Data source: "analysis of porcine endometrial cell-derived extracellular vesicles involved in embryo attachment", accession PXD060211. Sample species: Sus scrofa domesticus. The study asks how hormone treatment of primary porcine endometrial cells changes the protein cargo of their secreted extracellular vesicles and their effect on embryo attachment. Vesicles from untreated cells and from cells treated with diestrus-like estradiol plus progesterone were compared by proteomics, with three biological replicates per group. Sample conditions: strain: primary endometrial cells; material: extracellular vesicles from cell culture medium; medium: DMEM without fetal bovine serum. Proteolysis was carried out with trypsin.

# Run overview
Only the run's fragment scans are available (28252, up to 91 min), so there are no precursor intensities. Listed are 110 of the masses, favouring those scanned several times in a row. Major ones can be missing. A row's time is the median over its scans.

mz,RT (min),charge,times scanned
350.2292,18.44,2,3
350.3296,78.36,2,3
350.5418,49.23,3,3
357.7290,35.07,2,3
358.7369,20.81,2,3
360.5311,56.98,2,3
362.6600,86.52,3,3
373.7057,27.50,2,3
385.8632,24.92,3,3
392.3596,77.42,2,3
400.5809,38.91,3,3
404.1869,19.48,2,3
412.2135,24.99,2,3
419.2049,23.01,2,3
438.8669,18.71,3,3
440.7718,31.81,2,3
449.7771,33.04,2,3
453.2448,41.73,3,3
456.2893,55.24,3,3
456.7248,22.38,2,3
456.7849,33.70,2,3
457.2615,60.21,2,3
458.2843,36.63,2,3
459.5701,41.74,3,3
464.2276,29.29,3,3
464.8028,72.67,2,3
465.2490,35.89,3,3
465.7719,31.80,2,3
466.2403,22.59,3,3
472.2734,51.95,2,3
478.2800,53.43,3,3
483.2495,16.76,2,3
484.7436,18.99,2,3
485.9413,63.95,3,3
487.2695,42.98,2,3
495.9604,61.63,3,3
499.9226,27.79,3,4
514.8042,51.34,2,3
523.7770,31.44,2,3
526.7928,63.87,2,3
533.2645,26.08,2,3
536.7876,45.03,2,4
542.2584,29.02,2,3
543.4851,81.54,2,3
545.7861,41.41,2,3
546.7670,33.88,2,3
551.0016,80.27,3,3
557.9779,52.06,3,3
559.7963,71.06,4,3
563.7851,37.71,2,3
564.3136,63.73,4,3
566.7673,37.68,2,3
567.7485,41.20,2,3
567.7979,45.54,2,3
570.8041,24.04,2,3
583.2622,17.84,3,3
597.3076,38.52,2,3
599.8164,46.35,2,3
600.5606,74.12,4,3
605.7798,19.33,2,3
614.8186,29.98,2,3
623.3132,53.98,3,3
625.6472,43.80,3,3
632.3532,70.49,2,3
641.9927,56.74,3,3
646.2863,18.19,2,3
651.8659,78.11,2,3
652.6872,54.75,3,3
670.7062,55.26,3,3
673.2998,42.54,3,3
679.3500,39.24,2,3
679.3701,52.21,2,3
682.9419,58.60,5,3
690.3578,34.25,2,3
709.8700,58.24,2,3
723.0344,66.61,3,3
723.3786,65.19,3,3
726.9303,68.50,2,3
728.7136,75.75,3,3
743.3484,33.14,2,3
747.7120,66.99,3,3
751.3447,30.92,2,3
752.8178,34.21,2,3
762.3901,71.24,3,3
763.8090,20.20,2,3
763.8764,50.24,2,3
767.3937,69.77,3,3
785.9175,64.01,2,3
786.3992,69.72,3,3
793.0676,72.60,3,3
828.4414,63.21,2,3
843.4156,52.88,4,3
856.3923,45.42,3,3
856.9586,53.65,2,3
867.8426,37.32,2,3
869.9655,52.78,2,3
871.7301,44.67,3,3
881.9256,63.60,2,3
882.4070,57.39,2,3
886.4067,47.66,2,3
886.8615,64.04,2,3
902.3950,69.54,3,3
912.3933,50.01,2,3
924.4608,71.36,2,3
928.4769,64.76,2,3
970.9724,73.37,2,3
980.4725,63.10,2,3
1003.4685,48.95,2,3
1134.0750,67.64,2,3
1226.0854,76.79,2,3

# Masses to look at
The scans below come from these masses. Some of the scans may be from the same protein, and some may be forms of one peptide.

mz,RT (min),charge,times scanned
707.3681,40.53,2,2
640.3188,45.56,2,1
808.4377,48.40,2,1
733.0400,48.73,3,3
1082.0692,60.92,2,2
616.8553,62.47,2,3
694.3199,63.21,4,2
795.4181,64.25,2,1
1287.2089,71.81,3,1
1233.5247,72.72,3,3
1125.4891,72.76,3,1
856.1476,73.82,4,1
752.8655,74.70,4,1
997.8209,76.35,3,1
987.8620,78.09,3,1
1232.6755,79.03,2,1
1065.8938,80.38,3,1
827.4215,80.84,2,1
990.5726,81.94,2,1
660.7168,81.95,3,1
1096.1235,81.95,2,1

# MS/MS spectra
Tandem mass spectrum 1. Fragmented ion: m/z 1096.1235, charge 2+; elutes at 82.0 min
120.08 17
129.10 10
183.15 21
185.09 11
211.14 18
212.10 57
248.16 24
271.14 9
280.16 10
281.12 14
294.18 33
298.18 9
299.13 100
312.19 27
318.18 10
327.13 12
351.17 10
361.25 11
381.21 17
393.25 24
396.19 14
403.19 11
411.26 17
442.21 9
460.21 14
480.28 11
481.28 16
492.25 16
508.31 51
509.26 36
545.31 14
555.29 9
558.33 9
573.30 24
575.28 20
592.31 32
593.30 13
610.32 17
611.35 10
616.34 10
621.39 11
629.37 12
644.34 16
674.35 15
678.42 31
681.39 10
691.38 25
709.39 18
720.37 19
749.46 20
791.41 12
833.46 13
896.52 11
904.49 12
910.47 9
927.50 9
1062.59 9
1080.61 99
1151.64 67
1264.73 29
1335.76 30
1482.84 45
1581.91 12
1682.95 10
Hits:
1. PNSPITVFAIAPSFAGIFLTK - 0.90
Source protein: Ig mu chain C region (A0A8D0WBN2)
Identified fragments: 299.13 = b_3, 1080.61 = y_10, 1151.64 = y_11, 212.10 = b_2, 508.31 = y_4, 1482.84 = y_14, 294.18 = internal-PIT-H2O, 592.31 = b_6-H2O, 678.42 = y_6, 1335.76 = y_13, 1264.73 = y_12, 312.19 = internal-PIT, 691.38 = b_7-H2O, 573.30 = internal-PSFAGI, 248.16 = y_2, 183.15 = internal-PI-CO, 749.46 = y_7, 709.39 = b_7, 211.14 = internal-PI, 411.26 = internal-PITV, 120.08 = imm F, 610.32 = b_6, 492.25 = b_5-NH3, 281.12 = b_3-H2O, 396.19 = b_4, 460.21 = internal-PSFAG, 629.37 = internal-PITVFA, 1581.91 = y_15, 185.09 = internal-SP, 896.52 = y_8, 361.25 = y_3, 621.39 = y_5, 318.18 = internal-VFA, 129.10 = y_1-H2O, 1682.95 = y_16, 280.16 = internal-SPI-H2O, 681.39 = a_7, 1062.59 = y_10-H2O, 910.47 = b_9-NH3, 271.14 = a_3, 298.18 = internal-SPI, 558.33 = internal-PITVF, 927.50 = b_9

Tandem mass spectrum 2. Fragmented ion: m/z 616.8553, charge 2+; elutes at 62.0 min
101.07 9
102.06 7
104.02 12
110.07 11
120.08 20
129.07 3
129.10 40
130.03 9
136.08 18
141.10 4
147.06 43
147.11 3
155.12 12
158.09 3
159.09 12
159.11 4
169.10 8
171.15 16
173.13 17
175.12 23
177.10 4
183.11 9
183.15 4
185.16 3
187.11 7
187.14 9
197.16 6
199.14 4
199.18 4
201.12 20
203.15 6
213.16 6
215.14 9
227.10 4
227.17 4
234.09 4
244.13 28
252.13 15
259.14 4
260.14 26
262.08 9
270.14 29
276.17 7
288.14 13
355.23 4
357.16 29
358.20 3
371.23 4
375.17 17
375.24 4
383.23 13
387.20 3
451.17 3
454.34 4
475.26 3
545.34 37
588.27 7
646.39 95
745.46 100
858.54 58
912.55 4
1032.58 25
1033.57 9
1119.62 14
Hits:
1. LSC[+71.0371]LVTGLVTR - 0.90
Source protein: Ig mu chain C region (A0A8D0WBN2)
Identified fragments: 745.46 = y_7, 646.39 = y_6, 858.54 = y_8, 545.34 = y_5, 357.16 = b_3-H2O, 260.14 = internal-C[+71.0371]L-CO, 1032.58 = y_9, 175.12 = y_1, 201.12 = b_2, 173.13 = a_2, 375.17 = b_3, 1119.62 = y_10, 288.14 = internal-C[+71.0371]L, 262.08 = internal-SC[+71.0371], 183.11 = b_2-H2O, 276.17 = y_2, 213.16 = internal-LV, 371.23 = internal-LVTG, 234.09 = internal-SC[+71.0371]-CO, 375.24 = y_3, 259.14 = y_2-NH3, 185.16 = internal-LV-CO, 387.20 = internal-C[+71.0371]LV, 158.09 = y_1-NH3

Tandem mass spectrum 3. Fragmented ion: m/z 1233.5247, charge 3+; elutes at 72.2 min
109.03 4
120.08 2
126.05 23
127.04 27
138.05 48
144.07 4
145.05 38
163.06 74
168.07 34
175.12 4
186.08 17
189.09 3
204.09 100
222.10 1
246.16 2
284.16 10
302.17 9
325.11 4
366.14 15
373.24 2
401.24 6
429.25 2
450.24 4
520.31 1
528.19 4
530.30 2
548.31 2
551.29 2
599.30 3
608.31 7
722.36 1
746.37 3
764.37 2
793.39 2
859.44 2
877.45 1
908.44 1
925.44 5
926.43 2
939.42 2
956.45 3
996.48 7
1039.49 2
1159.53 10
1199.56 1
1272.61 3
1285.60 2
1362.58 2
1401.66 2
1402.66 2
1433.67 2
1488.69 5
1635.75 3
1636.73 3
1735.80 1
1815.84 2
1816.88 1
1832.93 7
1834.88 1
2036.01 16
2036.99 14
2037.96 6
Hits:
1. TSIVFSEIYAN(+1864.63)GTFGAR as its M+1 isotope - 0.90
Source protein: Ig mu chain C region (A0A8D0WBN2)
Identified fragments: 204.09 = HexNAc oxonium, 138.05 = HexNAc fragment oxonium, 168.07 = HexNAc-2H2O oxonium, 186.08 = HexNAc-H2O oxonium, 2036.01 = Y1, 366.14 = HexHexNAc oxonium, 284.16 = b_3-H2O, 302.17 = b_3, 608.31 = y_6, 1832.93 = Y0, 401.24 = b_4, 144.07 = HexNAc fragment oxonium, 450.24 = y_4, 175.12 = y_1, 528.19 = Hex2HexNAc oxonium, 746.37 = b_7-H2O, 956.45 = y_9, 189.09 = b_2, 859.44 = b_8-H2O, 530.30 = b_5-H2O, 793.39 = y_8, 551.29 = y_5, 548.31 = b_5, 939.42 = y_9-NH3, 1285.60 = y_12, 764.37 = b_7, 246.16 = y_2, 120.08 = imm F, 373.24 = a_4, 520.31 = a_5, 722.36 = y_7, 877.45 = b_8

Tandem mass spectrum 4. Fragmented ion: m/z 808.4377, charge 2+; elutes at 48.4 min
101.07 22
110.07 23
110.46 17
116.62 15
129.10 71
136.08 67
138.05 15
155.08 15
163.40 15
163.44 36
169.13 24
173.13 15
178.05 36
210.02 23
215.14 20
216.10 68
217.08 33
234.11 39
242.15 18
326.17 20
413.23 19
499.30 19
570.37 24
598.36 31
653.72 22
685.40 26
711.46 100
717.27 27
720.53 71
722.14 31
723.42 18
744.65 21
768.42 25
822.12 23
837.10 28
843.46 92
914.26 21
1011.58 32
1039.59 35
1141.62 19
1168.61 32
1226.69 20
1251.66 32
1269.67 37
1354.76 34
Hits:
1. RVVSGVSTGPVETLQS - 0.90
Source protein: Ig mu chain C region (A0A8D0WBN2)
Identified fragments: 843.46 = b_9, 216.10 = y_2-H2O, 234.11 = y_2, 1269.67 = b_13, 1039.59 = b_11, 217.08 = y_2-NH3, 1251.66 = b_13-H2O, 598.36 = b_6, 685.40 = b_7, 768.42 = b_8-H2O, 570.37 = a_6, 101.07 = imm Q, 326.17 = internal-PVE, 499.30 = b_5, 413.23 = b_9-H2O 2+

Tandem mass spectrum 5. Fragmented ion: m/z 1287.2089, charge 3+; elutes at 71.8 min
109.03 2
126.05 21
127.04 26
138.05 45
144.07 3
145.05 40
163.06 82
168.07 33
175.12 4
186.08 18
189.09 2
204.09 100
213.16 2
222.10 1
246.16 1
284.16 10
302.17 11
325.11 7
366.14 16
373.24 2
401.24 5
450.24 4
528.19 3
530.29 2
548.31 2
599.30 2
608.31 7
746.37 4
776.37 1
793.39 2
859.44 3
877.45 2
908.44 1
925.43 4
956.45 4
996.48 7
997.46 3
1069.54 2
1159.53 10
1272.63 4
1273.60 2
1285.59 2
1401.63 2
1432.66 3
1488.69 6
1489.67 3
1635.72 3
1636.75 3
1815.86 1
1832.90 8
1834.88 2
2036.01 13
Hits:
1. TSIVFSEIYAN(+2026.69)GTFGAR - 0.90
Source protein: Ig mu chain C region (A0A8D0WBN2)
Identified fragments: 204.09 = HexNAc oxonium, 138.05 = HexNAc fragment oxonium, 168.07 = HexNAc-2H2O oxonium, 186.08 = HexNAc-H2O oxonium, 366.14 = HexHexNAc oxonium, 2036.01 = Y1, 302.17 = b_3, 284.16 = b_3-H2O, 1832.90 = Y0, 608.31 = y_6, 401.24 = b_4, 956.45 = y_9, 450.24 = y_4, 175.12 = y_1, 746.37 = b_7-H2O, 859.44 = b_8-H2O, 144.07 = HexNAc fragment oxonium, 528.19 = Hex2HexNAc oxonium, 877.45 = b_8, 189.09 = b_2, 530.29 = b_5-H2O, 548.31 = b_5, 793.39 = y_8, 373.24 = a_4, 1069.54 = y_10, 213.16 = internal-IV, 246.16 = y_2, 776.37 = y_8-NH3

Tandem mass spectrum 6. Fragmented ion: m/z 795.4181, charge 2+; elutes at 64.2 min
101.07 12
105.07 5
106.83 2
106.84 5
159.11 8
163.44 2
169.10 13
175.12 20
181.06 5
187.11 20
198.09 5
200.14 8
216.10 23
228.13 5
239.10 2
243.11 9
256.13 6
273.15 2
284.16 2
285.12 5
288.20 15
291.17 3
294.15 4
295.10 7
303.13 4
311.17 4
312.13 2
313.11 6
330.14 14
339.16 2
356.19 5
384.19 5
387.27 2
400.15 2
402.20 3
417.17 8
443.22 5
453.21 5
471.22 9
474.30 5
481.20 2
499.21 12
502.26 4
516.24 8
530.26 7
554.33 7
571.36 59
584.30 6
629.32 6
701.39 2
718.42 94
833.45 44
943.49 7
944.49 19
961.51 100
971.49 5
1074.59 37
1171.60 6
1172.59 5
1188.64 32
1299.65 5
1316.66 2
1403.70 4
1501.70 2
Hits:
1. VSSQNIQDFPSVLR - 0.99
Source protein: Ig mu chain C region (A0A8D0WBN2)
Identified fragments: 961.51 = y_8, 718.42 = y_6, 571.36 = y_5, 833.45 = y_7, 1074.59 = y_9, 1188.64 = y_10, 216.10 = internal-SQ, 175.12 = y_1, 187.11 = b_2, 944.49 = y_8-NH3, 288.20 = y_2, 330.14 = internal-SQN, 169.10 = b_2-H2O, 101.07 = imm Q, 499.21 = b_5-NH3, 471.22 = internal-NIQD, 243.11 = internal-QN, 417.17 = internal-SSQN, 516.24 = b_5, 159.11 = a_2, 200.14 = internal-NI-CO, 943.49 = y_8-H2O, 554.33 = y_5-NH3, 1171.60 = y_10-NH3, 629.32 = b_6, 256.13 = b_3-H2O, 356.19 = internal-QNI, 198.09 = internal-SQ-H2O, 474.30 = y_4, 443.22 = internal-SQNI, 384.19 = b_4-H2O, 228.13 = internal-NI, 285.12 = internal-SSQ-H2O, 303.13 = internal-SSQ, 402.20 = b_4, 701.39 = y_6-NH3, 284.16 = internal-PSV, 387.27 = y_3, 312.13 = internal-SQN-H2O

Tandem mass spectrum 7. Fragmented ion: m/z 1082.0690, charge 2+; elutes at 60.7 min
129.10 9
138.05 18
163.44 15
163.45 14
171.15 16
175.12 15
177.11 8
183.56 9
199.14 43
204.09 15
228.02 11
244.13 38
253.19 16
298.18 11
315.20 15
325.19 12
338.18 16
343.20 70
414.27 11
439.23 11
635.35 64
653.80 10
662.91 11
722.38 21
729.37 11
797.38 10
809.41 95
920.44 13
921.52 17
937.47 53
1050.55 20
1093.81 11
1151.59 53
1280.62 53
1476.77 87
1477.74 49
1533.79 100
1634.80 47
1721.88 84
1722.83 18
Hits:
1. VVSGVSTGPVETLQSSPVTYR - 0.99
Source protein: Ig mu chain C region (A0A8D0WBN2)
Identified fragments: 1533.79 = y_14, 809.41 = y_7, 1476.77 = y_13, 1721.88 = y_16, 343.20 = b_4, 635.35 = y_5, 937.47 = y_8, 1151.59 = y_10, 1280.62 = y_11, 199.14 = b_2, 244.13 = internal-VSG, 722.38 = y_6, 1050.55 = y_9, 338.18 = y_2, 171.15 = a_2, 175.12 = y_1, 315.20 = a_4, 920.44 = y_8-NH3, 325.19 = b_4-H2O, 298.18 = internal-PVT, 439.23 = y_3

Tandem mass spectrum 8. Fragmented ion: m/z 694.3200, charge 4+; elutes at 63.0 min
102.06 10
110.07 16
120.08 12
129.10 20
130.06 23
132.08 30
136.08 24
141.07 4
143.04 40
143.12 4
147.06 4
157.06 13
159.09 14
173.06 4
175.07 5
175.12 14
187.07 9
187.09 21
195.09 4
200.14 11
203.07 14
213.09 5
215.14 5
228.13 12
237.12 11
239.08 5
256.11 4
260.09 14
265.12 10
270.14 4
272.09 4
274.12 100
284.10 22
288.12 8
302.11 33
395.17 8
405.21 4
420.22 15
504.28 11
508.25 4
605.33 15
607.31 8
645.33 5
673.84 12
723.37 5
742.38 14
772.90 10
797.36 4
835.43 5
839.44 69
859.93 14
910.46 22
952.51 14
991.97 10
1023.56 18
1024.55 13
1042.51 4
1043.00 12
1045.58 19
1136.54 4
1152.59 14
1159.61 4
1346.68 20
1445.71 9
Hits:
1. DWSDGETYTC[+71.0371]VVGHEALPHTVTER as its M+1 isotope - 0.90
Source protein: Ig mu chain C region (A0A8D0WBN2)
Identified fragments: 274.12 = a_2, 839.44 = y_7, 302.11 = b_2, 136.08 = imm Y, 910.46 = y_16 2+, 284.10 = b_2-H2O, 1346.68 = y_12, 1023.56 = y_9, 110.07 = imm H, 420.22 = y_7 2+, 605.33 = y_5, 175.12 = y_1, 159.09 = imm W, 952.51 = y_8, 260.09 = internal-SDG, 742.38 = y_6, 859.93 = y_15 2+, 203.07 = internal-SD, 1152.59 = y_10, 673.84 = y_12 2+, 504.28 = y_4, 237.12 = internal-TY-CO, 772.90 = y_14 2+, 102.06 = imm E, 991.97 = y_17 2+, 265.12 = internal-TY, 187.07 = internal-GE, 288.12 = internal-GET, 607.31 = y_16 3+, 395.17 = internal-GHEA, 175.07 = internal-SD-CO, 723.37 = y_13 2+, 645.33 = y_11 2+, 195.09 = internal-GH, 405.21 = y_3, 1042.51 = y_18 2+, 173.06 = internal-DG

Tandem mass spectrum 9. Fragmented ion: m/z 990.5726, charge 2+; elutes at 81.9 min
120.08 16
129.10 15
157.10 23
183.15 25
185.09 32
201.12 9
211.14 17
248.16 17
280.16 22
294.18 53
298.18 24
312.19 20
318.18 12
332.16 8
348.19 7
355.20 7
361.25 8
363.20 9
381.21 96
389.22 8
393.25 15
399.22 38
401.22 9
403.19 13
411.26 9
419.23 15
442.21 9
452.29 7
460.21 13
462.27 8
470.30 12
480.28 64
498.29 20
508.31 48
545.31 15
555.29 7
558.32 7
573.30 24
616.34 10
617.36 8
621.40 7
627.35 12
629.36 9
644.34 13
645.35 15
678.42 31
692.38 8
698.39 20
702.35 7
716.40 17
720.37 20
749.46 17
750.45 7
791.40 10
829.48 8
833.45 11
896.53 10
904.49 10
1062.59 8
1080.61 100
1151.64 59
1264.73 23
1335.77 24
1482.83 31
Against scan 1, this peptide measures about 211.10 Da lighter. The peaks in common include that scan's y_6, y_7, y_8, y_10, y_11, y_12, y_13 and y_14. Moved by the same mass: that scan's b_4 to 185.09 (b_2 here), b_6 to 399.22 (b_4 here), b_7 to 498.29 (b_5 here), b_9 to 716.40 (b_7 here).
Hits:
1. SPITVFAIAPSFAGIFLTK - 0.90
Source protein: Ig mu chain C region (A0A8D0WBN2)
Identified fragments: 1080.61 = y_10, 381.21 = b_4-H2O, 480.28 = b_5-H2O, 1151.64 = y_11, 294.18 = internal-PIT-H2O, 508.31 = y_4, 399.22 = b_4, 185.09 = b_2, 678.42 = y_6, 1482.83 = y_14, 183.15 = internal-PI-CO, 573.30 = internal-PSFAGI, 298.18 = b_3, 1335.77 = y_13, 1264.73 = y_12, 157.10 = a_2, 280.16 = b_3-H2O, 698.39 = b_7-H2O, 312.19 = internal-PIT, 498.29 = b_5, 211.14 = internal-PI, 248.16 = y_2, 749.46 = y_7, 716.40 = b_7, 120.08 = imm F, 129.10 = y_1-H2O, 645.35 = b_6, 419.23 = internal-TVFA, 318.18 = internal-VFA, 627.35 = b_6-H2O, 470.30 = a_5, 896.53 = y_8, 629.36 = internal-PITVFA, 201.12 = internal-TV, 389.22 = internal-FAGI, 1062.59 = y_10-H2O, 829.48 = b_8, 361.25 = y_3, 332.16 = internal-PSF, 621.40 = y_5, 348.19 = internal-TVF, 558.32 = internal-PITVF

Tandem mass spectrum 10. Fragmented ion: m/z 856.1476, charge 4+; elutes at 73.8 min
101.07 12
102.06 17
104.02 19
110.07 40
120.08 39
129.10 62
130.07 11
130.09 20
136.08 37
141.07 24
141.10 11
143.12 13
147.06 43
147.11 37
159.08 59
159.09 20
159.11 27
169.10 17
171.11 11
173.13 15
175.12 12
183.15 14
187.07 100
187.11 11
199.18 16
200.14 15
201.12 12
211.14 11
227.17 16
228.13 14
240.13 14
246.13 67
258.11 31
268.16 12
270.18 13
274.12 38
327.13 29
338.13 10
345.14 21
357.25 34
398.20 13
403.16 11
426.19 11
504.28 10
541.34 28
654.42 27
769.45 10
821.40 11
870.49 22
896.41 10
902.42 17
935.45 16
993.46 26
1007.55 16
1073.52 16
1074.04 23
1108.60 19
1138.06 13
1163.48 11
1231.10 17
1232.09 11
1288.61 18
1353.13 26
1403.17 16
Hits:
1. GEASVC[+71.0371]VEDWESGDRFTC[+71.0371]TVTHTDLPSPLK - 0.90
Source protein: Ig mu chain C region (A0A8D0WBN2)
Identified fragments: 187.07 = b_2, 246.13 = internal-VC[+71.0371]-CO, 129.10 = y_1-H2O, 159.08 = a_2, 110.07 = imm H, 120.08 = imm F, 274.12 = internal-VC[+71.0371], 147.11 = y_1, 357.25 = y_3, 258.11 = b_3, 327.13 = b_4-H2O, 541.34 = y_5, 159.11 = internal-SV-CO, 654.42 = y_6, 1353.13 = y_23 2+, 993.46 = y_25 3+, 870.49 = y_8, 345.14 = b_4, 130.09 = y_1-NH3, 159.09 = imm W, 1108.60 = y_10, 1288.61 = y_22 2+, 102.06 = imm E, 1231.10 = y_21 2+, 169.10 = internal-SV-H2O, 902.42 = y_23 3+, 1007.55 = y_9, 1073.52 = y_19 2+, 935.45 = y_24 3+, 173.13 = internal-TV-CO, 183.15 = internal-LP-CO, 1138.06 = y_20 2+, 201.12 = internal-TV, 426.19 = b_5-H2O, 403.16 = internal-C[+71.0371]VE, 187.11 = internal-SV, 211.14 = internal-LP, 769.45 = y_7, 504.28 = y_9 2+

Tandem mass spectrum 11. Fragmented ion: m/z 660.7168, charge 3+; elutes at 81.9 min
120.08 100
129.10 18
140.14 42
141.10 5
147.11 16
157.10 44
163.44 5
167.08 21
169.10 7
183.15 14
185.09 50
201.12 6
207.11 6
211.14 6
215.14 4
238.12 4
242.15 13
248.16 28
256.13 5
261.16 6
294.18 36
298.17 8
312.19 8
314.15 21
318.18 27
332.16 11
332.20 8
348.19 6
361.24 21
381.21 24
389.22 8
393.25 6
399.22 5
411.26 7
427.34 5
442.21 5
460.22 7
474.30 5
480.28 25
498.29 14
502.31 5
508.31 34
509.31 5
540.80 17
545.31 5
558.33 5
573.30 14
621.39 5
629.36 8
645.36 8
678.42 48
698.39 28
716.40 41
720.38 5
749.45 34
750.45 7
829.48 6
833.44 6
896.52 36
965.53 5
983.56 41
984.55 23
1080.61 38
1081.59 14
Same neutral mass as scan 9, in a different charge state and at about the same time. The peaks in common include that scan's y_2, y_3, y_4, y_5, y_6, y_7, y_8 and y_10.
Hits:
1. SPITVFAIAPSFAGIFLTK - 0.99
Source protein: Ig mu chain C region (A0A8D0WBN2)
Identified fragments: 120.08 = imm F, 185.09 = b_2, 678.42 = y_6, 157.10 = a_2, 716.40 = b_7, 983.56 = y_9, 1080.61 = y_10, 294.18 = internal-PIT-H2O, 896.52 = y_8, 749.45 = y_7, 508.31 = y_4, 698.39 = b_7-H2O, 248.16 = y_2, 318.18 = internal-VFA, 480.28 = b_5-H2O, 381.21 = b_4-H2O, 361.24 = y_3, 314.15 = internal-PSF-H2O, 167.08 = b_2-H2O, 129.10 = y_1-H2O, 540.80 = y_10 2+, 147.11 = y_1, 498.29 = b_5, 573.30 = internal-PSFAGI, 183.15 = internal-PI-CO, 242.15 = internal-AGI, 332.16 = internal-PSF, 629.36 = internal-PITVFA, 298.17 = b_3, 645.36 = b_6, 312.19 = internal-PIT, 389.22 = internal-FAGI, 332.20 = internal-FAI, 411.26 = internal-PITV, 169.10 = internal-AP, 460.22 = internal-PSFAG, 261.16 = internal-IF, 201.12 = internal-TV, 829.48 = b_8, 348.19 = internal-TVF, 211.14 = internal-PI, 399.22 = b_4, 141.10 = internal-AP-CO, 621.39 = y_5, 558.33 = internal-PITVF, 256.13 = internal-APS, 238.12 = internal-APS-H2O, 215.14 = internal-IT

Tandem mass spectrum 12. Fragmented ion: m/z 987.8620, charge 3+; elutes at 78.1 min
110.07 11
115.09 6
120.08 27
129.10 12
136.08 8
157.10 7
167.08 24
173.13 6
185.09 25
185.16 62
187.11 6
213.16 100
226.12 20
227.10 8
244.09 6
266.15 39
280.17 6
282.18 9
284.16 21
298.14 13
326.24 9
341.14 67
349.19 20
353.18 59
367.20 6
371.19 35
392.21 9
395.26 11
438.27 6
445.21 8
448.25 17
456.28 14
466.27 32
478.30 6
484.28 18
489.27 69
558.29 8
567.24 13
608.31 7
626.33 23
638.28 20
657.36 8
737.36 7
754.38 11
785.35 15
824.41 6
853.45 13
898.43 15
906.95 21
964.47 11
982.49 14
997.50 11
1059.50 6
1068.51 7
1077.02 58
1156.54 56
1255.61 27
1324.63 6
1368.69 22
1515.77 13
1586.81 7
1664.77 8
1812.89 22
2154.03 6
Hits:
1. VLLPSVSIPQDPEAFLVC[+71.0371]EVQHPSGTK - 0.90
Source protein: Ig mu chain C region (A0A8D0WBN2)
Identified fragments: 213.16 = b_2, 489.27 = y_5, 341.14 = internal-PQD, 185.16 = a_2, 1077.02 = y_19 2+, 1156.54 = y_10, 266.15 = internal-PSV-H2O, 371.19 = internal-PSVS, 1255.61 = y_11, 120.08 = imm F, 185.09 = internal-PS, 167.08 = internal-PS-H2O, 626.33 = y_6, 1812.89 = y_16, 1368.69 = y_12, 906.95 = y_16 2+, 284.16 = internal-PSV, 226.12 = internal-PQ, 638.28 = internal-PQDPEA, 484.28 = internal-PSVSI, 898.43 = y_16-NH3 2+, 982.49 = y_9, 298.14 = internal-PEA, 853.45 = y_8, 567.24 = internal-PQDPE, 1515.77 = y_13, 129.10 = y_1-H2O, 110.07 = imm H, 754.38 = y_7, 964.47 = y_17 2+, 326.24 = b_3, 392.21 = y_4, 558.29 = internal-PEAFL, 227.10 = internal-PE, 657.36 = internal-PEAFLV, 445.21 = internal-PEAF, 1068.51 = y_19-NH3 2+, 737.36 = y_7-NH3, 157.10 = internal-PS-CO, 1586.81 = y_14, 608.31 = y_6-H2O, 187.11 = internal-SV, 244.09 = internal-QD

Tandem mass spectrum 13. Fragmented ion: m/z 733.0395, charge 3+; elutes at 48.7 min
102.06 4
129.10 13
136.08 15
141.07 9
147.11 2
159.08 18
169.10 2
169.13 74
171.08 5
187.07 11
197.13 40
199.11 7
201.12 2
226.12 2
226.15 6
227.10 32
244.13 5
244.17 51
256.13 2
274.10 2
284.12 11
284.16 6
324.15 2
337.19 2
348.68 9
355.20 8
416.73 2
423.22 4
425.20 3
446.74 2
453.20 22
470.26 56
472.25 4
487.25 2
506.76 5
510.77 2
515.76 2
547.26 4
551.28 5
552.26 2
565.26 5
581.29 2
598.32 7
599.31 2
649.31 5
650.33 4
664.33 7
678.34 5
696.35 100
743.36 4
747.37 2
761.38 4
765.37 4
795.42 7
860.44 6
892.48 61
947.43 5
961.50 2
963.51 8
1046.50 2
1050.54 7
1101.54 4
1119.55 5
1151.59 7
Hits:
1. GEPVSADKYVTSAPVPEPEPK - 0.99
Source protein: Ig mu chain C region (A0A8D0WBN2)
Identified fragments: 696.35 = y_6, 169.13 = internal-PV-CO, 892.48 = y_8, 470.26 = y_4, 244.17 = y_2, 197.13 = internal-PV, 227.10 = internal-EP, 453.20 = internal-PEPE, 159.08 = a_2, 136.08 = imm Y, 129.10 = y_1-H2O, 284.12 = b_3, 187.07 = b_2, 348.68 = y_6 2+, 355.20 = y_3-H2O, 963.51 = y_9, 1050.54 = y_10, 199.11 = internal-EP-CO, 598.32 = internal-PVSADK, 795.42 = y_7, 1151.59 = y_11, 226.15 = y_2-H2O, 284.16 = internal-PVS, 649.31 = internal-PVPEPE, 678.34 = y_6-H2O, 947.43 = b_9, 244.13 = internal-DK, 102.06 = imm E, 423.22 = internal-PVPE, 581.29 = y_5-H2O, 599.31 = y_5, 324.15 = internal-PEP, 201.12 = internal-VT, 169.10 = internal-AP, 274.10 = internal-SAD, 446.74 = y_8 2+, 1046.50 = b_10, 256.13 = a_3, 147.11 = y_1

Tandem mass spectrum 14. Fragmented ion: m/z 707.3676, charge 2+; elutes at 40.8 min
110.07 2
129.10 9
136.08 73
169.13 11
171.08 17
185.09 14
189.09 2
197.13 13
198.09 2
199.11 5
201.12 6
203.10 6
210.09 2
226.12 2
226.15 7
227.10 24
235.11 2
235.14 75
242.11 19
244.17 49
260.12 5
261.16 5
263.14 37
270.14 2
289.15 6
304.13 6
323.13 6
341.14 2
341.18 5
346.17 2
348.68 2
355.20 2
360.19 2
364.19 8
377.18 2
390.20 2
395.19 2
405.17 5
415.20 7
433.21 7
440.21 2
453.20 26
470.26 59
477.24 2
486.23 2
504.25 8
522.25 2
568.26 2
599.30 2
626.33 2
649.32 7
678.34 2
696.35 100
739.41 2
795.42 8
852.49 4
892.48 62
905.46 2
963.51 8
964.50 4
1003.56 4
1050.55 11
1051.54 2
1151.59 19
Relative to scan 13, this peptide measures about 783.38 Da lighter. Recurring here: scan 13's y_5, y_6, y_6 2+, y_7, y_8, y_9, y_10 and y_11.
Hits:
1. YVTSAPVPEPEPK - 0.99
Source protein: Ig mu chain C region (A0A8D0WBN2)
Identified fragments: 696.35 = y_6, 235.14 = a_2, 136.08 = imm Y, 892.48 = y_8, 470.26 = y_4, 244.17 = y_2, 263.14 = b_2, 453.20 = internal-PEPE, 227.10 = internal-PE, 242.11 = internal-TSA-H2O, 1151.59 = y_11, 171.08 = internal-TS-H2O, 197.13 = internal-PV, 169.13 = internal-PV-CO, 1050.55 = y_10, 129.10 = y_1-H2O, 795.42 = y_7, 364.19 = b_3, 504.25 = b_5-H2O, 963.51 = y_9, 226.15 = y_2-H2O, 649.32 = internal-PVPEPE, 433.21 = b_4-H2O, 201.12 = internal-VT, 260.12 = internal-TSA, 199.11 = internal-PE-CO, 346.17 = b_3-H2O, 189.09 = internal-TS, 348.68 = y_6 2+, 678.34 = y_6-H2O, 522.25 = b_5, 355.20 = y_3-H2O, 599.30 = y_5

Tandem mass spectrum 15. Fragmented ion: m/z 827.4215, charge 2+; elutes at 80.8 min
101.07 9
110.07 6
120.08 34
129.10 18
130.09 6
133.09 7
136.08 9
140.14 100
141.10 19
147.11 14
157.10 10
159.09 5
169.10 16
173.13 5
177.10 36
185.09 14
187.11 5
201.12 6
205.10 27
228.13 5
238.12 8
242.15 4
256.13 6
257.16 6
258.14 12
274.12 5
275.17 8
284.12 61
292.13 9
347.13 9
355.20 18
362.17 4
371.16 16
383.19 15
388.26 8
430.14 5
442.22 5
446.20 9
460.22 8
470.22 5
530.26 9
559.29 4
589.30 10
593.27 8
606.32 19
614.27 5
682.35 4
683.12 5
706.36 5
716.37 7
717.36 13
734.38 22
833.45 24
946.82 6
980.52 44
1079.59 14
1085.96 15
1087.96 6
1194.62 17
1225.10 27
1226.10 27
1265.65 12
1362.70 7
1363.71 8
Hits:
1. GFSPADVFVQW(+31.99)LQK - 0.90
Source protein: Ig mu chain C region (A0A8D0WBN2)
Identified fragments: 284.12 = internal-PAD, 980.52 = y_7, 177.10 = a_2, 120.08 = imm F, 205.10 = b_2, 833.45 = y_6, 734.38 = y_5, 141.10 = internal-PA-CO, 606.32 = y_4, 129.10 = y_1-H2O, 1194.62 = y_9, 371.16 = internal-SPAD, 169.10 = internal-PA, 383.19 = internal-PADV, 185.09 = internal-SP, 147.11 = y_1, 1079.59 = y_8, 717.36 = y_5-NH3, 1265.65 = y_10, 258.14 = y_2-NH3, 157.10 = internal-SP-CO, 589.30 = y_4-NH3, 530.26 = internal-PADVF, 292.13 = b_3, 101.07 = imm Q, 446.20 = internal-VQW(+31.99), 347.13 = internal-QW(+31.99), 275.17 = y_2, 1363.71 = y_11 iso1, 238.12 = internal-SPA-H2O, 460.22 = b_5, 388.26 = y_3, 593.27 = internal-FVQW(+31.99), 1362.70 = y_11, 716.37 = y_12-H2O 2+, 257.16 = y_2-H2O, 130.09 = y_1-NH3, 256.13 = internal-SPA, 228.13 = internal-VQ, 274.12 = b_3-H2O, 159.09 = imm W, 362.17 = internal-DVF, 559.29 = internal-VQW(+31.99)L, 242.15 = internal-LQ

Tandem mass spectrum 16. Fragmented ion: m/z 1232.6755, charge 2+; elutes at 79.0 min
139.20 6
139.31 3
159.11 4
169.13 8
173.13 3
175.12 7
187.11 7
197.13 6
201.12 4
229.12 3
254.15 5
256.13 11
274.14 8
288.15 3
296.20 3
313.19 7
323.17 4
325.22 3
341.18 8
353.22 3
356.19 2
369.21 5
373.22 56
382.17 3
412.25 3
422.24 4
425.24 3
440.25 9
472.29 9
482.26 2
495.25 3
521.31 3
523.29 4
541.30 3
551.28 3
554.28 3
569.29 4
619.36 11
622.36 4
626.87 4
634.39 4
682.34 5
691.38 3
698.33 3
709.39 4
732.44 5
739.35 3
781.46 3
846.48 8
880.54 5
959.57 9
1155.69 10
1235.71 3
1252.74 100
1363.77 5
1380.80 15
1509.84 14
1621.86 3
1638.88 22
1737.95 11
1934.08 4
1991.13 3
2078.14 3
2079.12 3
Hits:
1. SVSISGPVVEEQPPVLNIFVPTR - 0.99
Source protein: Ig mu chain C region (A0A8D0WBN2)
Identified fragments: 1252.74 = y_11, 373.22 = y_3, 1638.88 = y_14, 1380.80 = y_12, 1509.84 = y_13, 1737.95 = y_15, 256.13 = b_3-H2O, 619.36 = y_5, 1155.69 = y_10, 959.57 = y_8, 472.29 = y_4, 341.18 = internal-SGPV, 274.14 = b_3, 169.13 = internal-PV-CO, 846.48 = y_7, 187.11 = b_2, 175.12 = y_1, 197.13 = internal-PV, 369.21 = b_4-H2O, 1363.77 = y_12-NH3, 732.44 = y_6, 254.15 = internal-GPV, 682.34 = internal-PVVEEQ, 159.11 = a_2, 626.87 = y_11 2+, 422.24 = internal-QPPV, 1934.08 = y_17, 634.39 = internal-PPVLNI, 323.17 = internal-QPP, 709.39 = b_8-H2O, 201.12 = internal-SI, 296.20 = internal-PVV, 521.31 = internal-PPVLN, 288.15 = internal-SIS, 554.28 = internal-PVVEE, 1235.71 = y_11-NH3, 173.13 = internal-SI-CO, 1621.86 = y_14-NH3, 425.24 = internal-PVVE, 353.22 = internal-GPVV, 229.12 = internal-VE, 356.19 = y_3-NH3

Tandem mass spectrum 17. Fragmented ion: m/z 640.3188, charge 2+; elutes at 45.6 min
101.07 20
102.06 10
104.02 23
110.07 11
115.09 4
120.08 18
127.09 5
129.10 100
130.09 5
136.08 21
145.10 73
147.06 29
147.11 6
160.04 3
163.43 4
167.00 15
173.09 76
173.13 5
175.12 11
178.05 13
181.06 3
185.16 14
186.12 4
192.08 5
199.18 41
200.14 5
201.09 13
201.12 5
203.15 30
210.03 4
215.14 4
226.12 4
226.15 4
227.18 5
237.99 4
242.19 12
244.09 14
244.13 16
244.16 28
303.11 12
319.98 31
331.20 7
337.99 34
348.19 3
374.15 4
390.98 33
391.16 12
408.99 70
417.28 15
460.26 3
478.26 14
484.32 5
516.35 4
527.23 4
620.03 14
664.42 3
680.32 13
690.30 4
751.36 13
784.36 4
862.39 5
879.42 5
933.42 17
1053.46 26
Hits:
1. LIC[+71.0371]QASDFSPK - 0.90
Source protein: Ig mu chain C region (A0A8D0WBN2)
Identified fragments: 129.10 = y_1-H2O, 199.18 = a_2, 244.16 = y_2, 1053.46 = y_9, 101.07 = imm Q, 120.08 = imm F, 478.26 = y_4, 680.32 = y_6, 751.36 = y_7, 331.20 = y_3, 147.11 = y_1, 862.39 = y_8-NH3, 130.09 = y_1-NH3, 227.18 = b_2, 879.42 = y_8, 226.15 = y_2-H2O, 527.23 = y_9 2+, 784.36 = b_7-H2O, 460.26 = y_4-H2O

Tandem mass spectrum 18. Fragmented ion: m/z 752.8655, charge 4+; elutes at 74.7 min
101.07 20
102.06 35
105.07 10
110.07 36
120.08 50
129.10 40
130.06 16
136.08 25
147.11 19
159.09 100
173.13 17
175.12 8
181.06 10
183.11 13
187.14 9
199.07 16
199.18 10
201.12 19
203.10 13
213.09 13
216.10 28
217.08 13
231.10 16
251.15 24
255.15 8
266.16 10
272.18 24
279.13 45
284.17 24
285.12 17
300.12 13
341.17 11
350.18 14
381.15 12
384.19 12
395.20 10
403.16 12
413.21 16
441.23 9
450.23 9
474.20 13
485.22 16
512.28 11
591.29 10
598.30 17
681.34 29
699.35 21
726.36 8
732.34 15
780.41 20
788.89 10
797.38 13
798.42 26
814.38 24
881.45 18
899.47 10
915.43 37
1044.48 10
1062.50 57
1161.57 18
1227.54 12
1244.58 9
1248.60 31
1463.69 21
Hits:
1. LHSM[+15.9949]LTVTESEWLSQSVFTC[+71.0371]QVEHK as its M+2 isotope - 0.90
Source protein: Ig mu chain C region (A0A8D0WBN2)
Identified fragments: 159.09 = imm W, 1062.50 = y_8, 120.08 = imm F, 129.10 = y_1-H2O, 915.43 = y_7, 110.07 = imm H, 102.06 = imm E, 1248.60 = y_10, 681.34 = b_6-H2O, 216.10 = internal-SQ, 798.42 = b_7, 284.17 = y_2, 251.15 = b_2, 814.38 = y_6, 699.35 = b_6, 1463.69 = y_12, 780.41 = b_7-H2O, 101.07 = imm Q, 201.12 = internal-TV, 147.11 = y_1, 881.45 = b_8-H2O, 1161.57 = y_9, 173.13 = internal-TV-CO, 598.30 = b_5, 485.22 = b_4, 199.07 = internal-ES-H2O, 231.10 = internal-TE, 413.21 = y_3, 732.34 = y_12 2+, 350.18 = b_6 2+, 213.09 = internal-TE-H2O, 183.11 = internal-TV-H2O, 217.08 = internal-ES, 203.10 = internal-TE-CO, 403.16 = internal-SEW, 512.28 = y_4, 341.17 = b_6-H2O 2+, 788.89 = y_13 2+, 1044.48 = y_8-H2O, 395.20 = y_3-H2O, 899.47 = b_8, 266.16 = y_2-H2O, 1244.58 = b_11, 450.23 = b_8 2+, 441.23 = b_8-H2O 2+

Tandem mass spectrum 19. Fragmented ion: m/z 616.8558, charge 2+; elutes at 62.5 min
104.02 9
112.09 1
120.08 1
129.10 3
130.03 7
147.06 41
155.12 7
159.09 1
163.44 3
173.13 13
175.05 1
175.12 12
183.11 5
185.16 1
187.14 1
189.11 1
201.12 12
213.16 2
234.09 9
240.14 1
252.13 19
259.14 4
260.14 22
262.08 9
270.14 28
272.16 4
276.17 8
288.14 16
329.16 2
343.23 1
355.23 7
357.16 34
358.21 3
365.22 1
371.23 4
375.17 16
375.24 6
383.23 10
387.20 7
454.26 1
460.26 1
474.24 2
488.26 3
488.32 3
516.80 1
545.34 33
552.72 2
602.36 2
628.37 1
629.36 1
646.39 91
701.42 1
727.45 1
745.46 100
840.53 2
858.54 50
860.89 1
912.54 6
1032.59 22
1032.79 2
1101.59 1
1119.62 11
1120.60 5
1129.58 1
Same precursor as scan 2. Shared peaks include that scan's y_2, y_3, y_5, y_6, y_7, y_8, y_9 and y_10.
Hits:
1. LSC[+71.0371]LVTGLVTR - 0.90
Source protein: Ig mu chain C region (A0A8D0WBN2)
Identified fragments: 745.46 = y_7, 646.39 = y_6, 858.54 = y_8, 357.16 = b_3-H2O, 545.34 = y_5, 260.14 = internal-C[+71.0371]L-CO, 1032.59 = y_9, 375.17 = b_3, 288.14 = internal-C[+71.0371]L, 173.13 = a_2, 175.12 = y_1, 201.12 = b_2, 1119.62 = y_10, 262.08 = internal-SC[+71.0371], 234.09 = internal-SC[+71.0371]-CO, 276.17 = y_2, 387.20 = internal-C[+71.0371]LV, 375.24 = y_3, 183.11 = b_2-H2O, 272.16 = internal-TGL, 259.14 = y_2-NH3, 371.23 = internal-LVTG, 488.32 = y_4, 358.21 = y_3-NH3, 488.26 = b_4, 213.16 = internal-LV, 474.24 = internal-SC[+71.0371]LV, 840.53 = y_8-H2O, 516.80 = y_9 2+, 629.36 = y_6-NH3, 727.45 = y_7-H2O, 185.16 = internal-LV-CO, 628.37 = y_6-H2O, 460.26 = a_4, 112.09 = imm R-NH3

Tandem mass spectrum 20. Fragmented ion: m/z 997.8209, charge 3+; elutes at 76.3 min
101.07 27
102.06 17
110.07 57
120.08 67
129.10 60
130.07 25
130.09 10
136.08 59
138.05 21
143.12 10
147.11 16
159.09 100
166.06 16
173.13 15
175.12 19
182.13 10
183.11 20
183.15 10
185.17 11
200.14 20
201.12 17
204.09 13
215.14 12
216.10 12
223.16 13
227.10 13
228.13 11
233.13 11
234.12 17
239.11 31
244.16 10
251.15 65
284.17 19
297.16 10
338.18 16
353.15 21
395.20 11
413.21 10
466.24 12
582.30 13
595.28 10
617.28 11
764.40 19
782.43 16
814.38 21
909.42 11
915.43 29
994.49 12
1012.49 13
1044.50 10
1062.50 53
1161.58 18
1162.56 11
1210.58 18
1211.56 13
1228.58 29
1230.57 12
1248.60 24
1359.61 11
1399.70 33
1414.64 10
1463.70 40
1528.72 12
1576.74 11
Hits:
1. LHSMLTVTESEWLSQSVFTC[+71.0371]QVEHK as its M+1 isotope - 0.90
Source protein: Ig mu chain C region (A0A8D0WBN2)
Identified fragments: 159.09 = imm W, 120.08 = imm F, 251.15 = b_2, 129.10 = y_1-H2O, 110.07 = imm H, 1062.50 = y_8, 1463.70 = y_12, 915.43 = y_7, 1228.58 = b_11, 101.07 = imm Q, 1248.60 = y_10, 814.38 = y_6, 200.14 = internal-QV-CO, 183.11 = internal-TV-H2O, 764.40 = b_7-H2O, 284.17 = y_2, 1210.58 = b_11-H2O, 1161.58 = y_9, 201.12 = internal-TV, 102.06 = imm E, 147.11 = y_1, 338.18 = b_3, 782.43 = b_7, 173.13 = internal-TV-CO, 223.16 = a_2, 582.30 = b_5, 215.14 = internal-LT, 994.49 = b_9-H2O, 216.10 = internal-SQ, 228.13 = internal-QV, 395.20 = y_3-H2O, 1414.64 = b_12, 413.21 = y_3, 130.09 = y_1-NH3, 1044.50 = y_8-H2O

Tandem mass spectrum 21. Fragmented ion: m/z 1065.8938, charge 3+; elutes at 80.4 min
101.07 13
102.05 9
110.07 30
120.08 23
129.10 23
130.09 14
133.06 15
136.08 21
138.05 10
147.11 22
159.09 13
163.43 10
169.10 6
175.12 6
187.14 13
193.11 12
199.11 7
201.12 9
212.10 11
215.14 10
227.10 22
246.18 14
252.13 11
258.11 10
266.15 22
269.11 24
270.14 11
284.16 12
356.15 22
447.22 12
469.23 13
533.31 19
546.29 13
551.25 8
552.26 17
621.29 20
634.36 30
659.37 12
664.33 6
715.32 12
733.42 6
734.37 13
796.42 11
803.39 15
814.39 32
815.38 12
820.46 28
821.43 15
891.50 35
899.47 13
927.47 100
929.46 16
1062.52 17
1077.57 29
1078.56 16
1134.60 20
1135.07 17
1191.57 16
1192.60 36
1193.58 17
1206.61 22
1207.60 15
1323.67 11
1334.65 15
Hits:
1. HMPSVYVLPPAPEELSLQEWASVTC[+71.0371]LVK as its M+1 isotope - 0.85
Source protein: Ig mu chain C region (A0A8D0WBN2)
Identified fragments: 927.47 = b_8, 891.50 = y_8, 814.39 = b_7, 634.36 = y_5, 110.07 = imm H, 1077.57 = y_9, 820.46 = y_7, 269.11 = b_2, 129.10 = y_1-H2O, 266.15 = internal-PPA, 227.10 = b_4 2+, 1206.61 = y_10, 147.11 = y_1, 356.15 = internal-PEE, 136.08 = imm Y, 621.29 = internal-PPAPEE, 533.31 = y_4, 552.26 = b_5, 246.18 = y_2, 130.09 = y_1-NH3, 159.09 = imm W, 101.07 = imm Q, 546.29 = internal-PSVYV, 469.23 = internal-PEEL, 284.16 = internal-PSV, 447.22 = internal-PSVY, 715.32 = b_6, 258.11 = internal-QE, 102.05 = imm E, 201.12 = internal-LS, 169.10 = internal-PA, 733.42 = y_6

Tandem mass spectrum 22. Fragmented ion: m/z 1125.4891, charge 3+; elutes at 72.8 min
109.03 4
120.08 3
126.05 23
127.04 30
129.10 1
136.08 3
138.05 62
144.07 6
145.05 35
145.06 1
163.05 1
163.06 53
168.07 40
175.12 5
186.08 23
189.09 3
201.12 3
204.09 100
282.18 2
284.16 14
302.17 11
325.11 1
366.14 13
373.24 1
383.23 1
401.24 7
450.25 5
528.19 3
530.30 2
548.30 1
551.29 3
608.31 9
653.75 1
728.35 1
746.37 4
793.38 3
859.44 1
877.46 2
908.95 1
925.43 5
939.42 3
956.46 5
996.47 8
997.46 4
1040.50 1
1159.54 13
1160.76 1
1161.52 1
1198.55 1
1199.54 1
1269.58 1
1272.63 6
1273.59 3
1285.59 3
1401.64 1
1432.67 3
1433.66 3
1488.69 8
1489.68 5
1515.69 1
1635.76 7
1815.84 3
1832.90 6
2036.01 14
Hits:
1. TSIVFSEIYAN(+1540.53)GTFGAR as its M+1 isotope - 0.90
Source protein: Ig mu chain C region (A0A8D0WBN2)
Identified fragments: 204.09 = HexNAc oxonium, 138.05 = HexNAc fragment oxonium, 168.07 = HexNAc-2H2O oxonium, 186.08 = HexNAc-H2O oxonium, 2036.01 = Y1, 284.16 = b_3-H2O, 366.14 = HexHexNAc oxonium, 302.17 = b_3, 608.31 = y_6, 401.24 = b_4, 1832.90 = Y0, 144.07 = HexNAc fragment oxonium, 450.25 = y_4, 175.12 = y_1, 956.46 = y_9, 746.37 = b_7-H2O, 939.42 = y_9-NH3, 201.12 = internal-SI, 136.08 = imm Y, 120.08 = imm F, 551.29 = y_5, 528.19 = Hex2HexNAc oxonium, 189.09 = b_2, 877.46 = b_8, 530.30 = b_5-H2O, 373.24 = a_4, 383.23 = b_4-H2O, 548.30 = b_5

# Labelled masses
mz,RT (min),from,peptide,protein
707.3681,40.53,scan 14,YVTSAPVPEPEPK,Ig mu chain C region (A0A8D0WBN2)
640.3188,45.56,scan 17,LIC[+71.0371]QASDFSPK,Ig mu chain C region (A0A8D0WBN2)
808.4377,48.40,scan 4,RVVSGVSTGPVETLQS,Ig mu chain C region (A0A8D0WBN2)
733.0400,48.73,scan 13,GEPVSADKYVTSAPVPEPEPK,Ig mu chain C region (A0A8D0WBN2)
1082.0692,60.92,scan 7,VVSGVSTGPVETLQSSPVTYR,Ig mu chain C region (A0A8D0WBN2)
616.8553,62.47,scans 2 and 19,LSC[+71.0371]LVTGLVTR,Ig mu chain C region (A0A8D0WBN2)
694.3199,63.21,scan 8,DWSDGETYTC[+71.0371]VVGHEALPHTVTER as its M+1 isotope,Ig mu chain C region (A0A8D0WBN2)
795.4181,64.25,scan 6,VSSQNIQDFPSVLR,Ig mu chain C region (A0A8D0WBN2)
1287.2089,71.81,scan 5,TSIVFSEIYAN(+2026.69)GTFGAR,Ig mu chain C region (A0A8D0WBN2)
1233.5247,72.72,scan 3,TSIVFSEIYAN(+1864.63)GTFGAR as its M+1 isotope,Ig mu chain C region (A0A8D0WBN2)
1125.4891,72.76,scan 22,TSIVFSEIYAN(+1540.53)GTFGAR as its M+1 isotope,Ig mu chain C region (A0A8D0WBN2)
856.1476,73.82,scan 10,GEASVC[+71.0371]VEDWESGDRFTC[+71.0371]TVTHTDLPSPLK,Ig mu chain C region (A0A8D0WBN2)
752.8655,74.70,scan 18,LHSM[+15.9949]LTVTESEWLSQSVFTC[+71.0371]QVEHK as its M+2 isotope,Ig mu chain C region (A0A8D0WBN2)
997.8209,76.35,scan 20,LHSMLTVTESEWLSQSVFTC[+71.0371]QVEHK as its M+1 isotope,Ig mu chain C region (A0A8D0WBN2)
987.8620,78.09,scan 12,VLLPSVSIPQDPEAFLVC[+71.0371]EVQHPSGTK,Ig mu chain C region (A0A8D0WBN2)
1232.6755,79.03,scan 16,SVSISGPVVEEQPPVLNIFVPTR,Ig mu chain C region (A0A8D0WBN2)
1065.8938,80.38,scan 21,HMPSVYVLPPAPEELSLQEWASVTC[+71.0371]LVK as its M+1 isotope,Ig mu chain C region (A0A8D0WBN2)
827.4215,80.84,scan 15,GFSPADVFVQW(+31.99)LQK,Ig mu chain C region (A0A8D0WBN2)
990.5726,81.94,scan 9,SPITVFAIAPSFAGIFLTK,Ig mu chain C region (A0A8D0WBN2)
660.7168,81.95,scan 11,SPITVFAIAPSFAGIFLTK,Ig mu chain C region (A0A8D0WBN2)
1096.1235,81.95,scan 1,PNSPITVFAIAPSFAGIFLTK,Ig mu chain C region (A0A8D0WBN2)

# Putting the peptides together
- Scans 1, 2, 3, 4, 5, 6, 7, 8, 9, 10, 11, 12, 13, 14, 15, 16, 17, 18, 19, 20, 21 and 22: 17 peptides of Ig mu chain C region (A0A8D0WBN2). These scans cover residues 235-248, 258-307, 320-330, 342-388, 404-424, 428-438, 455-501, 513-575 and 592-615 of its 662 residues.